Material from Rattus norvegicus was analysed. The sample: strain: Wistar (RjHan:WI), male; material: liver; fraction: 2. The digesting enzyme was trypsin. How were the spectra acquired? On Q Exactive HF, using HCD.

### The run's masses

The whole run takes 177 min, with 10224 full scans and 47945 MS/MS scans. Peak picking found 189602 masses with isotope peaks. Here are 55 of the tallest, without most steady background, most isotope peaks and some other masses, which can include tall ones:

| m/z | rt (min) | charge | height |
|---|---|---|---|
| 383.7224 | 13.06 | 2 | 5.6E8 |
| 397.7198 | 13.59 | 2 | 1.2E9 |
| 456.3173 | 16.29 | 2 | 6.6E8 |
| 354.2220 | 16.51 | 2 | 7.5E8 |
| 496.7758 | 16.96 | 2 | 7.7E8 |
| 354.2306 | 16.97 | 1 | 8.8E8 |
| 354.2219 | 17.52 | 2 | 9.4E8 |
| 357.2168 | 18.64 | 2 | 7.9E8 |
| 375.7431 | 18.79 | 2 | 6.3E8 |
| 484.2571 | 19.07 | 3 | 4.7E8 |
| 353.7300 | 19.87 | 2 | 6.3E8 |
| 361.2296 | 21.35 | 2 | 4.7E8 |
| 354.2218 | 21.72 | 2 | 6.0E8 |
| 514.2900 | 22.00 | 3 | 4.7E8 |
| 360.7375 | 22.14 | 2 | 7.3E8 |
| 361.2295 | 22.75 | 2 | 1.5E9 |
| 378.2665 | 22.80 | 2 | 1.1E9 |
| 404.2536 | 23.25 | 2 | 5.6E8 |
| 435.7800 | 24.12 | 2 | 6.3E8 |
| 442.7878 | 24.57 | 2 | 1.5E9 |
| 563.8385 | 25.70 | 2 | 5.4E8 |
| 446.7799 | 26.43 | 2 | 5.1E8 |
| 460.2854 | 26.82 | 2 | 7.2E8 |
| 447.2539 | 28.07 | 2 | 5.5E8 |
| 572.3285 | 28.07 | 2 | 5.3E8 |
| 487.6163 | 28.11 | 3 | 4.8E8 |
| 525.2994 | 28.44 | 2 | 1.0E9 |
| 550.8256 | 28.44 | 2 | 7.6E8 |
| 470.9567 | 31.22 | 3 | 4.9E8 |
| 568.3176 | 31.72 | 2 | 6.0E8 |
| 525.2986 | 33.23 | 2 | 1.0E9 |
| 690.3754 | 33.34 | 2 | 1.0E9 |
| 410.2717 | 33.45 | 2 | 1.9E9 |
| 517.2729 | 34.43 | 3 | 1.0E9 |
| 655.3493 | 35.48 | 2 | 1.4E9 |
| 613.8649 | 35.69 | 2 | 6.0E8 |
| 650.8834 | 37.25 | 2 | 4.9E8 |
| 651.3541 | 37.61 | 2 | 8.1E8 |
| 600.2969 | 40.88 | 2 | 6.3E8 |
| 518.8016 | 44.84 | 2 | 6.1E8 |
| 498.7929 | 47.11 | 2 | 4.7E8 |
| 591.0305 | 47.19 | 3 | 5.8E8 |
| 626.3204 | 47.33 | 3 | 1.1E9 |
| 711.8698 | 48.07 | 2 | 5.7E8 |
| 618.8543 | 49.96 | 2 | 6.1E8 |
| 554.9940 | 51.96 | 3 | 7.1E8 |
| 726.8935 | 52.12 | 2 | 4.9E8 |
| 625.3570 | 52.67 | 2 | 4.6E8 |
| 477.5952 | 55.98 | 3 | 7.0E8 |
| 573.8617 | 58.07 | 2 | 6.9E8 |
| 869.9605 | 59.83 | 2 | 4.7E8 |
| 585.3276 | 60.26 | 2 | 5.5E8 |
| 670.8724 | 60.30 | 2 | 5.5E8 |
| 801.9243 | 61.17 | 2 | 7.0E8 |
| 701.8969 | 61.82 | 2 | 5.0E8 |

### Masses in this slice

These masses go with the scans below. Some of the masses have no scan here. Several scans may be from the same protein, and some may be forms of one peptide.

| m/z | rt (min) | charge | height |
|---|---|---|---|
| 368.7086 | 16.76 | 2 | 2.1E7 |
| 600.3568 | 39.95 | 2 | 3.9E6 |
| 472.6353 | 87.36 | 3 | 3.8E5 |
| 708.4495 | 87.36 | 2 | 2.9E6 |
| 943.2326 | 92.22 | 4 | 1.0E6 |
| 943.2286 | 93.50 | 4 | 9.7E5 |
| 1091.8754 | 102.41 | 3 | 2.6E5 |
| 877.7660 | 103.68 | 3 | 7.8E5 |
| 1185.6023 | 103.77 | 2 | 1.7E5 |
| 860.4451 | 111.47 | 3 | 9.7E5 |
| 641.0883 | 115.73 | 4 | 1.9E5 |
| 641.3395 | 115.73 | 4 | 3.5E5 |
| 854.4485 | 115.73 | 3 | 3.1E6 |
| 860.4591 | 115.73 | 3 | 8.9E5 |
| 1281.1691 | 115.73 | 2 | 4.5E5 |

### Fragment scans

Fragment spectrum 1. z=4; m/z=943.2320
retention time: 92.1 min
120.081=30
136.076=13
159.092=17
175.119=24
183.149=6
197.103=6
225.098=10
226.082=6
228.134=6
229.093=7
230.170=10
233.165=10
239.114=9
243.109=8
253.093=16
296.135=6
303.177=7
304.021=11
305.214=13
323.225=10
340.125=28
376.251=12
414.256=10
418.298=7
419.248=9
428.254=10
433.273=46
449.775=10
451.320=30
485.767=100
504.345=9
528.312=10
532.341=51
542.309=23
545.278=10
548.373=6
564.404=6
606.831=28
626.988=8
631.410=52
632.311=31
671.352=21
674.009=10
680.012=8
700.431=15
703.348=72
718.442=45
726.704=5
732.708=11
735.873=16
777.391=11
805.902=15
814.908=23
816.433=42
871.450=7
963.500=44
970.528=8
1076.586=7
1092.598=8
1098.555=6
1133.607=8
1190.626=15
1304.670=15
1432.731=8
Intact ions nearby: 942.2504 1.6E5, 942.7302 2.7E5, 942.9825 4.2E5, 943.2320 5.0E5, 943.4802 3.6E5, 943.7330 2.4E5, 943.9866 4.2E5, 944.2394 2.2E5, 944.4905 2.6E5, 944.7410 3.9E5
ID: [TMTpro]-QVVSHDLEEETGLHTGWIQNGGLFIASNQQR at M+2
Chance of being right: 98%
Also possible: none
Source protein: Sarcosine dehydrogenase, mitochondrial (Sardh, Q64380)
Annotated peaks:
120.081=30 immonium F
136.076=13 ?
159.092=17 immonium W
175.119=24 y1
183.149=6 ?
197.103=6 internal SH-CO
225.098=10 internal SH
226.082=6 ?
228.134=6 internal GGL
229.093=7 internal NGG
230.170=10 ?
233.165=10 ?
239.114=9 internal HT
243.109=8 internal QN
253.093=16 internal HD
296.135=6 internal HTG
303.177=7 y2
304.021=11 ?
305.214=13 intact tag
323.225=10 ?
340.125=28 internal SHD
376.251=12 ?
414.256=10 ?
418.298=7 ?
419.248=9 b5-H2O²⁺
428.254=10 b5²⁺
433.273=46 b1
449.775=10 ?
451.320=30 ?
485.767=100 b6²⁺
504.345=9 a2
528.312=10 ?
532.341=51 b2
542.309=23 b7²⁺
545.278=10 y4
548.373=6 ?
564.404=6 ?
606.831=28 b8²⁺
626.988=8 b14³⁺
631.410=52 b3
632.311=31 y5
671.352=21 b9²⁺
674.009=10 ?
680.012=8 ?
700.431=15 b4-H2O
703.348=72 y6
718.442=45 b4
726.704=5 ?
732.708=11 ?
735.873=16 b10²⁺
777.391=11 b11-H2O²⁺
805.902=15 b12-H2O²⁺
814.908=23 b12²⁺
816.433=42 y7
871.450=7 b13²⁺
963.500=44 y8
970.528=8 b6
1076.586=7 y9
1092.598=8 ?
1098.555=6 ?
1133.607=8 y10
1190.626=15 y11
1304.670=15 y12
1432.731=8 y13

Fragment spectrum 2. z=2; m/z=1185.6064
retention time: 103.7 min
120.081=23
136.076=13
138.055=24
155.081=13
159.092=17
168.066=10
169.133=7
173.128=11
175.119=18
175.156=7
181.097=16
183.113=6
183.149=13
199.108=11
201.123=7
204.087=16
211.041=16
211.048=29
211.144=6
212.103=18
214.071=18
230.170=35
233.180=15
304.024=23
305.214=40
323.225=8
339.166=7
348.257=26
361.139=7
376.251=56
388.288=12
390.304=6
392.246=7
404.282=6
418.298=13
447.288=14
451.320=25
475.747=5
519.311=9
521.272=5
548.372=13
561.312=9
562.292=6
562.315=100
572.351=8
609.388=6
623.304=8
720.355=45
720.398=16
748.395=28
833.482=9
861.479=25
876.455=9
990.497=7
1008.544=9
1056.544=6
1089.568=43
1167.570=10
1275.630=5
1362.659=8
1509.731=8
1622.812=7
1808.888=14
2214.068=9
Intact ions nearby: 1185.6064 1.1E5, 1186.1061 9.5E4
ID: [TMTpro]-AADWLFSADVNRPPGSTVY
Chance of being right: 99%
Also possible: none
Source protein: a variant or close relative of Sarcosine dehydrogenase, mitochondrial (Sardh, Q64380)
Annotated peaks:
120.081=23 immonium F
136.076=13 immonium Y
138.055=24 ?
155.081=13 internal PG
159.092=17 immonium W
168.066=10 ?
169.133=7 ?
173.128=11 internal TV-CO
175.119=18 ?
175.156=7 ?
181.097=16 ?
183.113=6 internal TV-H2O
183.149=13 ?
199.108=11 ?
201.123=7 internal TV
204.087=16 ?
211.041=16 ?
211.048=29 ?
211.144=6 ?
212.103=18 ?
214.071=18 ?
230.170=35 ?
233.180=15 ?
304.024=23 ?
305.214=40 intact tag
323.225=8 ?
339.166=7 internal PPGS
348.257=26 a1
361.139=7 ?
376.251=56 b1
388.288=12 ?
390.304=6 ?
392.246=7 ?
404.282=6 ?
418.298=13 ?
447.288=14 b2
451.320=25 ?
475.747=5 ?
519.311=9 ?
521.272=5 ?
548.372=13 ?
561.312=9 ?
562.292=6 ?
562.315=100 b3
572.351=8 ?
609.388=6 ?
623.304=8 y6
720.355=45 y7
720.398=16 a4
748.395=28 b4
833.482=9 a5
861.479=25 b5
876.455=9 y8
990.497=7 y9
1008.544=9 b6
1056.544=6 ?
1089.568=43 y10
1167.570=10 ?
1275.630=5 y12
1362.659=8 y13
1509.731=8 y14
1622.812=7 y15
1808.888=14 y16
2214.068=9 ?

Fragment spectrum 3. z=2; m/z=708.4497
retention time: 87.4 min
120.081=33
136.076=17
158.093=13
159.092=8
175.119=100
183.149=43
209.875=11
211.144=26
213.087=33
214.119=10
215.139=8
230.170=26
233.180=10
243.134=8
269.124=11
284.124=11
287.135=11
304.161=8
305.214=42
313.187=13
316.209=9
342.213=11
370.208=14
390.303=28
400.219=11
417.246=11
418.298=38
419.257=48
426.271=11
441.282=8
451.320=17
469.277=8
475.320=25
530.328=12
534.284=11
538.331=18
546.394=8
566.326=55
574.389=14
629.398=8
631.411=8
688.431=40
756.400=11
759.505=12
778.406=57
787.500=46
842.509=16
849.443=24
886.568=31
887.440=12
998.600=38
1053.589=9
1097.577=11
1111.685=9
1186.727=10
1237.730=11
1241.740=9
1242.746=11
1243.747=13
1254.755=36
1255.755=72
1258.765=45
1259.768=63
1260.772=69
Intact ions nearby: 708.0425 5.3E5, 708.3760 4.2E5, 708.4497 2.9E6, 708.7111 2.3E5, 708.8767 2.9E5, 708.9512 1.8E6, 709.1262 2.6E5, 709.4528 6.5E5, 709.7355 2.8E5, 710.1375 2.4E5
ID: [TMTpro]-LGVGGVVLLER
Chance of being right: 99%
Also possible: none
Source protein: Sarcosine dehydrogenase, mitochondrial (Sardh, Q64380)
Annotated peaks:
120.081=33 ?
136.076=17 ?
158.093=13 y1-NH3
159.092=8 ?
175.119=100 y1
183.149=43 ?
209.875=11 ?
211.144=26 ?
213.087=33 ?
214.119=10 internal GVG
215.139=8 ?
230.170=26 ?
233.180=10 ?
243.134=8 ?
269.124=11 ?
284.124=11 ?
287.135=11 y2-NH3
304.161=8 y2
305.214=42 intact tag
313.187=13 internal VGGV
316.209=9 ?
342.213=11 ?
370.208=14 ?
390.303=28 a1
400.219=11 y3-NH3
417.246=11 y3
418.298=38 b1
419.257=48 ?
426.271=11 ?
441.282=8 ?
451.320=17 ?
469.277=8 ?
475.320=25 b2
530.328=12 y4
534.284=11 ?
538.331=18 ?
546.394=8 a3
566.326=55 ?
574.389=14 b3
629.398=8 y5
631.411=8 b4
688.431=40 b5
756.400=11 ?
759.505=12 a6
778.406=57 ?
787.500=46 b6
842.509=16 y8
849.443=24 ?
886.568=31 b7
887.440=12 ?
998.600=38 y10
1053.589=9 ?
1097.577=11 ?
1111.685=9 ?
1186.727=10 ?
1237.730=11 ?
1241.740=9 ?
1242.746=11 ?
1243.747=13 ?
1254.755=36 ?
1255.755=72 ?
1258.765=45 ?
1259.768=63 ?
1260.772=69 ?

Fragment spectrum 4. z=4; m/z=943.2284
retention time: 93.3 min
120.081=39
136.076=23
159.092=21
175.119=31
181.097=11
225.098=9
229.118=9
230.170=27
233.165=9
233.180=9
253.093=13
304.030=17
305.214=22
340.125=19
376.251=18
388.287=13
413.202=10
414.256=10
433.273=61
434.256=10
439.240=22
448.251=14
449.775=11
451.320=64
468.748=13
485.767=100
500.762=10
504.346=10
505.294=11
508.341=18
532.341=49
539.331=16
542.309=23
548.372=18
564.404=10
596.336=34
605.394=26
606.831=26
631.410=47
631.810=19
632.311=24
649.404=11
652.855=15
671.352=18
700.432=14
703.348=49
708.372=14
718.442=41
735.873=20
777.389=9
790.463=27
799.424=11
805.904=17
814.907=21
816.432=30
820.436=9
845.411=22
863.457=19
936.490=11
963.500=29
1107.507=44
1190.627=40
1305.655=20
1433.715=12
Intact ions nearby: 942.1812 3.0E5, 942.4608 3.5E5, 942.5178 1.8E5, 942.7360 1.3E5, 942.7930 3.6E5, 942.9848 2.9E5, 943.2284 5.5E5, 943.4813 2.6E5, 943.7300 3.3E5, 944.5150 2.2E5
ID: [TMTpro]-QVVSHDLEEETGLHTGWIQN[Deamidated]GGLFIASNQQR at M+1
Chance of being right: 90%
Also possible: none
Source protein: Sarcosine dehydrogenase, mitochondrial (Sardh, Q64380)
Annotated peaks:
120.081=39 immonium F
136.076=23 ?
159.092=21 immonium W
175.119=31 y1
181.097=11 ?
225.098=9 internal SH
229.118=9 internal DL
230.170=27 ?
233.165=9 ?
233.180=9 ?
253.093=13 internal HD
304.030=17 ?
305.214=22 intact tag
340.125=19 internal SHD
376.251=18 ?
388.287=13 ?
413.202=10 ?
414.256=10 ?
433.273=61 b1
434.256=10 ?
439.240=22 ?
448.251=14 ?
449.775=11 ?
451.320=64 ?
468.748=13 ?
485.767=100 b6²⁺
500.762=10 ?
504.346=10 a2
505.294=11 ?
508.341=18 ?
532.341=49 b2
539.331=16 ?
542.309=23 b7²⁺
548.372=18 ?
564.404=10 ?
596.336=34 ?
605.394=26 ?
606.831=26 b8²⁺
631.410=47 b3
631.810=19 ?
632.311=24 y5
649.404=11 ?
652.855=15 ?
671.352=18 b9²⁺
700.432=14 b4-H2O
703.348=49 y6
708.372=14 ?
718.442=41 b4
735.873=20 b10²⁺
777.389=9 b11-H2O²⁺
790.463=27 ?
799.424=11 ?
805.904=17 b12-H2O²⁺
814.907=21 b12²⁺
816.432=30 y7
820.436=9 ?
845.411=22 ?
863.457=19 ?
936.490=11 ?
963.500=29 y8
1107.507=44 ?
1190.627=40 y11
1305.655=20 y12
1433.715=12 y13

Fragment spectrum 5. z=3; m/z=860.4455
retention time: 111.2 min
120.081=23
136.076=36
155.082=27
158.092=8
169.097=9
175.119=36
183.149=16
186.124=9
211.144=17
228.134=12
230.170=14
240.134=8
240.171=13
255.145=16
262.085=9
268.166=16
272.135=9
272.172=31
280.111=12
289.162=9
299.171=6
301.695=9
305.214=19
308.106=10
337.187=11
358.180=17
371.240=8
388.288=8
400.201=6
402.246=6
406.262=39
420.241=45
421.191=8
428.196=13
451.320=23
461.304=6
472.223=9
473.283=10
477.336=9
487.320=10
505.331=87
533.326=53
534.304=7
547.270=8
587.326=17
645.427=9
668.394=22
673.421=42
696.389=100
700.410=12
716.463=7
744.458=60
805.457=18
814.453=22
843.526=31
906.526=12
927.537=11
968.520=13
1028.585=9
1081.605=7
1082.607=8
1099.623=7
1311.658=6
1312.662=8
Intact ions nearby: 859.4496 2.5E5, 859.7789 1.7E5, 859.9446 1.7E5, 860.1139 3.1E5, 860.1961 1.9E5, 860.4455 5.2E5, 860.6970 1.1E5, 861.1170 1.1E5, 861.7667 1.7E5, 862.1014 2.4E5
ID: [TMTpro]-DLYPLM[Oxidation]NVDDLYGTLYVPR at M+2
Chance of being right: 80%
Also possible: [TMTpro]-DLYPLM[Oxidation]N[Deamidated]VDDLYGTLYVPR at M+1 (prob. 15%)
Deamidation and a 13C precursor both add about 1 Da.
Source protein: Sarcosine dehydrogenase, mitochondrial (Sardh, Q64380)
Annotated peaks for the first candidate:
120.081=23 ?
136.076=36 immonium Y
155.082=27 ?
158.092=8 y1-NH3
169.097=9 ?
175.119=36 y1
183.149=16 internal PL-CO
186.124=9 y3²⁺
211.144=17 internal PL
228.134=12 ?
230.170=14 ?
240.134=8 ?
240.171=13 ?
255.145=16 y2-NH3
262.085=9 internal M[Oxidation]N
268.166=16 ?
272.135=9 ?
272.172=31 y2
280.111=12 ?
289.162=9 ?
299.171=6 ?
301.695=9 ?
305.214=19 intact tag
308.106=10 ?
337.187=11 ?
358.180=17 internal PLM[Oxidation]
371.240=8 y3
388.288=8 ?
400.201=6 ?
402.246=6 ?
406.262=39 ?
420.241=45 b1
421.191=8 ?
428.196=13 ?
451.320=23 ?
461.304=6 ?
472.223=9 internal PLM[Oxidation]N
473.283=10 ?
477.336=9 ?
487.320=10 ?
505.331=87 a2
533.326=53 b2
534.304=7 y4
547.270=8 ?
587.326=17 ?
645.427=9 ?
668.394=22 a3
673.421=42 ?
696.389=100 b3
700.410=12 ?
716.463=7 ?
744.458=60 ?
805.457=18 y7
814.453=22 ?
843.526=31 ?
906.526=12 b5
927.537=11 ?
968.520=13 y8
1028.585=9 ?
1081.605=7 y9
1082.607=8 y9 isotope
1099.623=7 ?
1311.658=6 y11
1312.662=8 y11 isotope

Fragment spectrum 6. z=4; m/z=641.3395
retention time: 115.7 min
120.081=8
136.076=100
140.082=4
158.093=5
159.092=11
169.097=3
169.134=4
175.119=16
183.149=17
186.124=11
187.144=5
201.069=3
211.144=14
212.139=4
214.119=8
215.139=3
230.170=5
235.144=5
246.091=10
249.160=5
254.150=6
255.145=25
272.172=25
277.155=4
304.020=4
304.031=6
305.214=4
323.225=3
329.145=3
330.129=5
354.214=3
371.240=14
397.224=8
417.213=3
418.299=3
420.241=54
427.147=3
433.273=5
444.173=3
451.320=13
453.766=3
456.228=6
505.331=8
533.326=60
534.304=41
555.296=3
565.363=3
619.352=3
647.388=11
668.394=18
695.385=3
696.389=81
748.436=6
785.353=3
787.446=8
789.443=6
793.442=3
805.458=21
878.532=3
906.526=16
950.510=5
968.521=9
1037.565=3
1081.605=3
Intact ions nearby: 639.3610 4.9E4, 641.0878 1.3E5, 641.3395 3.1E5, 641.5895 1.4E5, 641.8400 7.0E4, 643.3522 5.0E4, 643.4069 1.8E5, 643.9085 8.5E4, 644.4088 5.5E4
ID: [TMTpro]-DLYPLMNVDDLYGTLYVPR at M+1
Chance of being right: 99%
Also possible: none
Source protein: Sarcosine dehydrogenase, mitochondrial (Sardh, Q64380)
Annotated peaks:
120.081=8 ?
136.076=100 immonium Y
140.082=4 ?
158.093=5 y1-NH3
159.092=11 ?
169.097=3 ?
169.134=4 ?
175.119=16 y1
183.149=17 internal PL-CO
186.124=11 y3²⁺
187.144=5 internal TL-CO
201.069=3 ?
211.144=14 internal PL
212.139=4 ?
214.119=8 internal NV
215.139=3 internal TL
230.170=5 ?
235.144=5 ?
246.091=10 internal MN
249.160=5 internal LY-CO
254.150=6 ?
255.145=25 y2-NH3
272.172=25 y2
277.155=4 internal LY
304.020=4 ?
304.031=6 ?
305.214=4 intact tag
323.225=3 ?
329.145=3 internal NVD
330.129=5 internal VDD
354.214=3 y3-NH3
371.240=14 y3
397.224=8 ?
417.213=3 ?
418.299=3 ?
420.241=54 b1
427.147=3 ?
433.273=5 ?
444.173=3 internal NVDD
451.320=13 ?
453.766=3 ?
456.228=6 internal PLMN
505.331=8 a2
533.326=60 b2
534.304=41 y4
555.296=3 internal PLMNV
565.363=3 ?
619.352=3 ?
647.388=11 y5
668.394=18 a3
695.385=3 ?
696.389=81 b3
748.436=6 y6
785.353=3 ?
787.446=8 y7-H2O
789.443=6 ?
793.442=3 b4
805.458=21 y7
878.532=3 a5
906.526=16 b5
950.510=5 y8-H2O
968.521=9 y8
1037.565=3 b6
1081.605=3 y9

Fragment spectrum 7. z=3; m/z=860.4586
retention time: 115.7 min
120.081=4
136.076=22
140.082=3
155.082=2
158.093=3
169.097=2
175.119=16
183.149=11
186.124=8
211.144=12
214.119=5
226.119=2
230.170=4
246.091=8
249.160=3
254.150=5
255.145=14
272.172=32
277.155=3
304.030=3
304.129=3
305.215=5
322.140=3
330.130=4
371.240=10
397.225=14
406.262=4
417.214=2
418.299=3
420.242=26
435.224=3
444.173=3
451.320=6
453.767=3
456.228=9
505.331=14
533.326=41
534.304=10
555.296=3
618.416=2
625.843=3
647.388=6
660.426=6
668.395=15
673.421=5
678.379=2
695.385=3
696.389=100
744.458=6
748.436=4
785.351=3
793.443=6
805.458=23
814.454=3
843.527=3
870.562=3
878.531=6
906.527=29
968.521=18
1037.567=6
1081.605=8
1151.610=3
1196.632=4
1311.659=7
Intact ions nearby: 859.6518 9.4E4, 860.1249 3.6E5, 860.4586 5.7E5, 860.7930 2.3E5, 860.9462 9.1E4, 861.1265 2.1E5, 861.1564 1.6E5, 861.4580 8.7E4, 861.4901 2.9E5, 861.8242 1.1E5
ID: [TMTpro]-DLYPLM[Oxidation]NVDDLYGTLYVPR at M+2
Chance of being right: 85%
Also possible: none
Source protein: Sarcosine dehydrogenase, mitochondrial (Sardh, Q64380)
Annotated peaks:
120.081=4 ?
136.076=22 immonium Y
140.082=3 ?
155.082=2 ?
158.093=3 y1-NH3
169.097=2 ?
175.119=16 y1
183.149=11 internal PL-CO
186.124=8 y3²⁺
211.144=12 internal PL
214.119=5 internal NV
226.119=2 ?
230.170=4 ?
246.091=8 ?
249.160=3 internal LY-CO
254.150=5 ?
255.145=14 y2-NH3
272.172=32 y2
277.155=3 internal LY
304.030=3 ?
304.129=3 internal YGT-H2O
305.215=5 intact tag
322.140=3 internal YGT
330.130=4 internal VDD
371.240=10 y3
397.225=14 ?
406.262=4 ?
417.214=2 ?
418.299=3 ?
420.242=26 b1
435.224=3 internal LYGT
444.173=3 internal NVDD
451.320=6 ?
453.767=3 ?
456.228=9 ?
505.331=14 a2
533.326=41 b2
534.304=10 y4
555.296=3 ?
618.416=2 ?
625.843=3 ?
647.388=6 y5
660.426=6 ?
668.395=15 a3
673.421=5 ?
678.379=2 b3-H2O
695.385=3 ?
696.389=100 b3
744.458=6 ?
748.436=4 y6
785.351=3 ?
793.443=6 b4
805.458=23 y7
814.454=3 ?
843.527=3 ?
870.562=3 ?
878.531=6 a5
906.527=29 b5
968.521=18 y8
1037.567=6 ?
1081.605=8 y9
1151.610=3 ?
1196.632=4 y10
1311.659=7 y11

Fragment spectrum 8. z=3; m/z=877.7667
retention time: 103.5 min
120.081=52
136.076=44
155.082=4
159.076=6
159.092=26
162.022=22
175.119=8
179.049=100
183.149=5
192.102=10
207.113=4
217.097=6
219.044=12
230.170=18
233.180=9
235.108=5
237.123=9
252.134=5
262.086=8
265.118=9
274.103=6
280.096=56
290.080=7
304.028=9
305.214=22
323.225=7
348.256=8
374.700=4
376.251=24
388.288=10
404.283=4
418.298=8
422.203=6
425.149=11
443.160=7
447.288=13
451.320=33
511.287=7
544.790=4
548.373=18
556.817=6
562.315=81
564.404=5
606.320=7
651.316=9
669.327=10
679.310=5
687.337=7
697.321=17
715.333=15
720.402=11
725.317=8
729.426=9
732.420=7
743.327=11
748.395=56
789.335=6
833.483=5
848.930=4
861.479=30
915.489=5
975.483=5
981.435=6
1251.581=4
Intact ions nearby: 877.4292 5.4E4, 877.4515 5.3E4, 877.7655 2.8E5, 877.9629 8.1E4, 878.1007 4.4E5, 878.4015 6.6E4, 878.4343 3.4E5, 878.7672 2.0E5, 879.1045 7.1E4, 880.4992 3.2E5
Against scan 2, this peptide measures about 261.08 Da heavier. The peaks in common include scan 2's b1, b2, b3, b4 and b5. Moved by the same mass: that scan's y7 to 981.435 (y9 here), y9 to 1251.581 (y11 here).
ID: [TMTpro]-AADWLFSADVNRPPGSTVYTC[Carbamidomethyl]
Chance of being right: 99%
Also possible: none
Source protein: a variant or close relative of Sarcosine dehydrogenase, mitochondrial (Sardh, Q64380)
Annotated peaks:
120.081=52 immonium F
136.076=44 immonium Y
155.082=4 internal PG
159.076=6 internal SA
159.092=26 immonium W
162.022=22 ?
175.119=8 ?
179.049=100 y1
183.149=5 ?
192.102=10 ?
207.113=4 internal FS-CO
217.097=6 internal FS-H2O
219.044=12 ?
230.170=18 ?
233.180=9 ?
235.108=5 internal FS
237.123=9 internal YT-CO
252.134=5 internal PPG
262.086=8 y2-H2O
265.118=9 internal YT
274.103=6 internal SAD
280.096=56 y2
290.080=7 ?
304.028=9 ?
305.214=22 intact tag
323.225=7 ?
348.256=8 a1
374.700=4 ?
376.251=24 b1
388.288=10 ?
404.283=4 ?
418.298=8 ?
422.203=6 ?
425.149=11 y3-H2O
443.160=7 y3
447.288=13 b2
451.320=33 ?
511.287=7 ?
544.790=4 ?
548.373=18 ?
556.817=6 ?
562.315=81 b3
564.404=5 ?
606.320=7 ?
651.316=9 ?
669.327=10 ?
679.310=5 ?
687.337=7 ?
697.321=17 ?
715.333=15 ?
720.402=11 a4
725.317=8 ?
729.426=9 ?
732.420=7 ?
743.327=11 ?
748.395=56 b4
789.335=6 ?
833.483=5 a5
848.930=4 ?
861.479=30 b5
915.489=5 ?
975.483=5 ?
981.435=6 y9
1251.581=4 y11

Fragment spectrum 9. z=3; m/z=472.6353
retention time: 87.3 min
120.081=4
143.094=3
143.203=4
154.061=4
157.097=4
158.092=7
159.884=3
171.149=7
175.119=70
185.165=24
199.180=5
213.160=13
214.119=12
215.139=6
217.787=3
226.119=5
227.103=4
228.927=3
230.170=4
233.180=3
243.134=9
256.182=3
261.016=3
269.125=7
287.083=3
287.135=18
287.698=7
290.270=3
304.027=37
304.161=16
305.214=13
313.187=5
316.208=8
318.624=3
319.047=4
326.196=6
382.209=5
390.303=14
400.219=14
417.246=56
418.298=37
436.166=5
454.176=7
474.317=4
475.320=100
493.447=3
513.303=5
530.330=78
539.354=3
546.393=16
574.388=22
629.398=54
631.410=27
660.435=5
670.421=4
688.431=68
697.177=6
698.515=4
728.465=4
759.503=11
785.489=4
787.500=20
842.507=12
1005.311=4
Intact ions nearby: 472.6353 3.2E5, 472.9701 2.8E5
Same neutral mass as scan 3, at another charge and at about the same time. Shared peaks include that scan's b5, b6, y1, y2, y3, y4, y5 and y8.
ID: [TMTpro]-LGVGGVVLLER
Chance of being right: 99%
Also possible: none
Source protein: Sarcosine dehydrogenase, mitochondrial (Sardh, Q64380)
Annotated peaks:
120.081=4 ?
143.094=3 ?
143.203=4 ?
154.061=4 ?
157.097=4 internal GV
158.092=7 y1-NH3
159.884=3 ?
171.149=7 ?
175.119=70 y1
185.165=24 internal VL-CO
199.180=5 ?
213.160=13 internal VL
214.119=12 internal GVG
215.139=6 internal LE-CO
217.787=3 ?
226.119=5 ?
227.103=4 ?
228.927=3 ?
230.170=4 ?
233.180=3 ?
243.134=9 internal LE
256.182=3 ?
261.016=3 ?
269.125=7 ?
287.083=3 ?
287.135=18 y2-NH3
287.698=7 ?
290.270=3 ?
304.027=37 ?
304.161=16 y2
305.214=13 intact tag
313.187=5 internal VGGV
316.208=8 ?
318.624=3 ?
319.047=4 ?
326.196=6 ?
382.209=5 ?
390.303=14 a1
400.219=14 y3-NH3
417.246=56 y3
418.298=37 b1
436.166=5 ?
454.176=7 ?
474.317=4 ?
475.320=100 b2
493.447=3 ?
513.303=5 y4-NH3
530.330=78 y4
539.354=3 ?
546.393=16 a3
574.388=22 b3
629.398=54 y5
631.410=27 b4
660.435=5 a5
670.421=4 b5-H2O
688.431=68 b5
697.177=6 ?
698.515=4 ?
728.465=4 y6
759.503=11 a6
785.489=4 y7
787.500=20 b6
842.507=12 y8
1005.311=4 ?

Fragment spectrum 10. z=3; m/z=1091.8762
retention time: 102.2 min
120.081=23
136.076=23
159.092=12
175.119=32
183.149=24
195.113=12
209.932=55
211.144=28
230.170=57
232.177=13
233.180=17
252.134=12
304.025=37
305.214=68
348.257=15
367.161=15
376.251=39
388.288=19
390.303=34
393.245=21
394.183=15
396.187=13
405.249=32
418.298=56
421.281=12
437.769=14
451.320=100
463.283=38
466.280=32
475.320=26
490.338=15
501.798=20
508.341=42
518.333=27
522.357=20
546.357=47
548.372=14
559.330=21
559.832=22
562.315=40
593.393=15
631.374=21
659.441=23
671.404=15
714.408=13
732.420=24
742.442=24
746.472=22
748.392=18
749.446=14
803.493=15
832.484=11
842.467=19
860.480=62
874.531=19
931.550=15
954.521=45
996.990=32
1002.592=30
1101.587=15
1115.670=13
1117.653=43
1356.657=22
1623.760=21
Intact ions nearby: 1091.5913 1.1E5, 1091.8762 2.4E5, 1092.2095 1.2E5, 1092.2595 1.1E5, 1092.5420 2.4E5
Compared with scan 8, this peptide measures about 642.33 Da heavier. The peaks in common include scan 8's b1, b3 and b4. Shifted by that mass: scan 8's y9 to 1623.760 (y14 here).
ID: [TMTpro]-AADWLFSADVNRPPGSTVYTC[Carbamidomethyl]MLNQR
Chance of being right: 60%
Also possible: none
Source protein: a variant or close relative of Sarcosine dehydrogenase, mitochondrial (Sardh, Q64380), if the peptide is right
Annotated peaks:
120.081=23 immonium F
136.076=23 immonium Y
159.092=12 immonium W
175.119=32 y1
183.149=24 ?
195.113=12 ?
209.932=55 ?
211.144=28 ?
230.170=57 ?
232.177=13 ?
233.180=17 ?
252.134=12 ?
304.025=37 ?
305.214=68 intact tag
348.257=15 a1
367.161=15 ?
376.251=39 b1
388.288=19 ?
390.303=34 ?
393.245=21 ?
394.183=15 ?
396.187=13 ?
405.249=32 ?
418.298=56 ?
421.281=12 ?
437.769=14 ?
451.320=100 ?
463.283=38 ?
466.280=32 ?
475.320=26 ?
490.338=15 ?
501.798=20 ?
508.341=42 ?
518.333=27 ?
522.357=20 ?
546.357=47 ?
548.372=14 ?
559.330=21 ?
559.832=22 ?
562.315=40 b3
593.393=15 ?
631.374=21 ?
659.441=23 ?
671.404=15 ?
714.408=13 ?
732.420=24 ?
742.442=24 ?
746.472=22 ?
748.392=18 b4
749.446=14 ?
803.493=15 ?
832.484=11 ?
842.467=19 ?
860.480=62 ?
874.531=19 ?
931.550=15 ?
954.521=45 ?
996.990=32 y17²⁺
1002.592=30 ?
1101.587=15 ?
1115.670=13 ?
1117.653=43 ?
1356.657=22 y23²⁺
1623.760=21 y14

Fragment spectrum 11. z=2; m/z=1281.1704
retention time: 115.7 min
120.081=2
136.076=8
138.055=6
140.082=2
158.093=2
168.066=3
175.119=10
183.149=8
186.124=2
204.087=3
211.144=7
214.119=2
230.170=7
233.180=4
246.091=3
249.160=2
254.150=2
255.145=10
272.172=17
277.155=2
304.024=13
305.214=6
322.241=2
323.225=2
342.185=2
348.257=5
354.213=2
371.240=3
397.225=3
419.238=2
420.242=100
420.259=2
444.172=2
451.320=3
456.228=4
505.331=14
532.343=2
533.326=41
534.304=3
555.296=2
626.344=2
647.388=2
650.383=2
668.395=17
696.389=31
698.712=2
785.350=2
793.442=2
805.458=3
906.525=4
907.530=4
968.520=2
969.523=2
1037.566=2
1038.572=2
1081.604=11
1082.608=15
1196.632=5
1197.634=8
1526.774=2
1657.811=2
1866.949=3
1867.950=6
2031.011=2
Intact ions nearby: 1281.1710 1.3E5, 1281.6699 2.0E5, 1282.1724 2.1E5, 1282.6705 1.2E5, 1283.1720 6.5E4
ID: [TMTpro]-DLYPLMNVDDLYGTLYVPR
Chance of being right: 99%
Also possible: none
Source protein: Sarcosine dehydrogenase, mitochondrial (Sardh, Q64380)
Annotated peaks:
120.081=2 ?
136.076=8 immonium Y
138.055=6 ?
140.082=2 ?
158.093=2 y1-NH3
168.066=3 ?
175.119=10 y1
183.149=8 internal PL-CO
186.124=2 internal NV-CO
204.087=3 ?
211.144=7 internal PL
214.119=2 internal NV
230.170=7 ?
233.180=4 ?
246.091=3 internal MN
249.160=2 internal LY-CO
254.150=2 ?
255.145=10 y2-NH3
272.172=17 y2
277.155=2 internal LY
304.024=13 ?
305.214=6 intact tag
322.241=2 ?
323.225=2 ?
342.185=2 internal PLM
348.257=5 ?
354.213=2 y3-NH3
371.240=3 y3
397.225=3 ?
419.238=2 ?
420.242=100 b1
420.259=2 ?
444.172=2 internal NVDD
451.320=3 ?
456.228=4 internal PLMN
505.331=14 a2
532.343=2 ?
533.326=41 b2
534.304=3 y4
555.296=2 internal PLMNV
626.344=2 ?
647.388=2 y5
650.383=2 ?
668.395=17 a3
696.389=31 b3
698.712=2 ?
785.350=2 ?
793.442=2 b4
805.458=3 y7
906.525=4 b5
907.530=4 b5 isotope
968.520=2 y8
969.523=2 y8 isotope
1037.566=2 b6
1038.572=2 b6 isotope
1081.604=11 y9
1082.608=15 y9 isotope
1196.632=5 y10
1197.634=8 ?
1526.774=2 ?
1657.811=2 ?
1866.949=3 ?
1867.950=6 ?
2031.011=2 ?

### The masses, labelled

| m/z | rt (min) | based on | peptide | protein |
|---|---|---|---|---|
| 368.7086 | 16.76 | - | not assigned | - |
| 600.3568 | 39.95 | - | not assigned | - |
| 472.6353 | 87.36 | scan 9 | [TMTpro]-LGVGGVVLLER | Sardh |
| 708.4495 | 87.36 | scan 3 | [TMTpro]-LGVGGVVLLER | Sardh |
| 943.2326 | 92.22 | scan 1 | [TMTpro]-QVVSHDLEEETGLHTGWIQNGGLFIASNQQR at M+2 | Sardh |
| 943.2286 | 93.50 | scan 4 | [TMTpro]-QVVSHDLEEETGLHTGWIQN[Deamidated]GGLFIASNQQR at M+1 | Sardh |
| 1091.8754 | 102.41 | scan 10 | [TMTpro]-AADWLFSADVNRPPGSTVYTC[Carbamidomethyl]MLNQR (uncertain) | a variant or close relative of Sardh, if the peptide is right |
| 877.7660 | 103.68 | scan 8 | [TMTpro]-AADWLFSADVNRPPGSTVYTC[Carbamidomethyl] | a variant or close relative of Sardh |
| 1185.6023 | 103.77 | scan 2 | [TMTpro]-AADWLFSADVNRPPGSTVY | a variant or close relative of Sardh |
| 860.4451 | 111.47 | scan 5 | [TMTpro]-DLYPLM[Oxidation]NVDDLYGTLYVPR at M+2 (uncertain) | Sardh |
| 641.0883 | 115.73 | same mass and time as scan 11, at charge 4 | [TMTpro]-DLYPLMNVDDLYGTLYVPR | Sardh |
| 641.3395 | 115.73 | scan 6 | [TMTpro]-DLYPLMNVDDLYGTLYVPR at M+1 | Sardh |
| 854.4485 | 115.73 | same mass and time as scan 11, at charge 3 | [TMTpro]-DLYPLMNVDDLYGTLYVPR | Sardh |
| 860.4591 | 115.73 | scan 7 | [TMTpro]-DLYPLM[Oxidation]NVDDLYGTLYVPR at M+2 | Sardh |
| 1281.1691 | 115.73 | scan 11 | [TMTpro]-DLYPLMNVDDLYGTLYVPR | Sardh |

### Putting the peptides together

- Scans 1, 2, 3, 4, 5, 6, 7, 8, 9 and 11: 5 peptides of Sarcosine dehydrogenase, mitochondrial (Sardh, Q64380) or of its close relatives. Scan 10 may belong here too.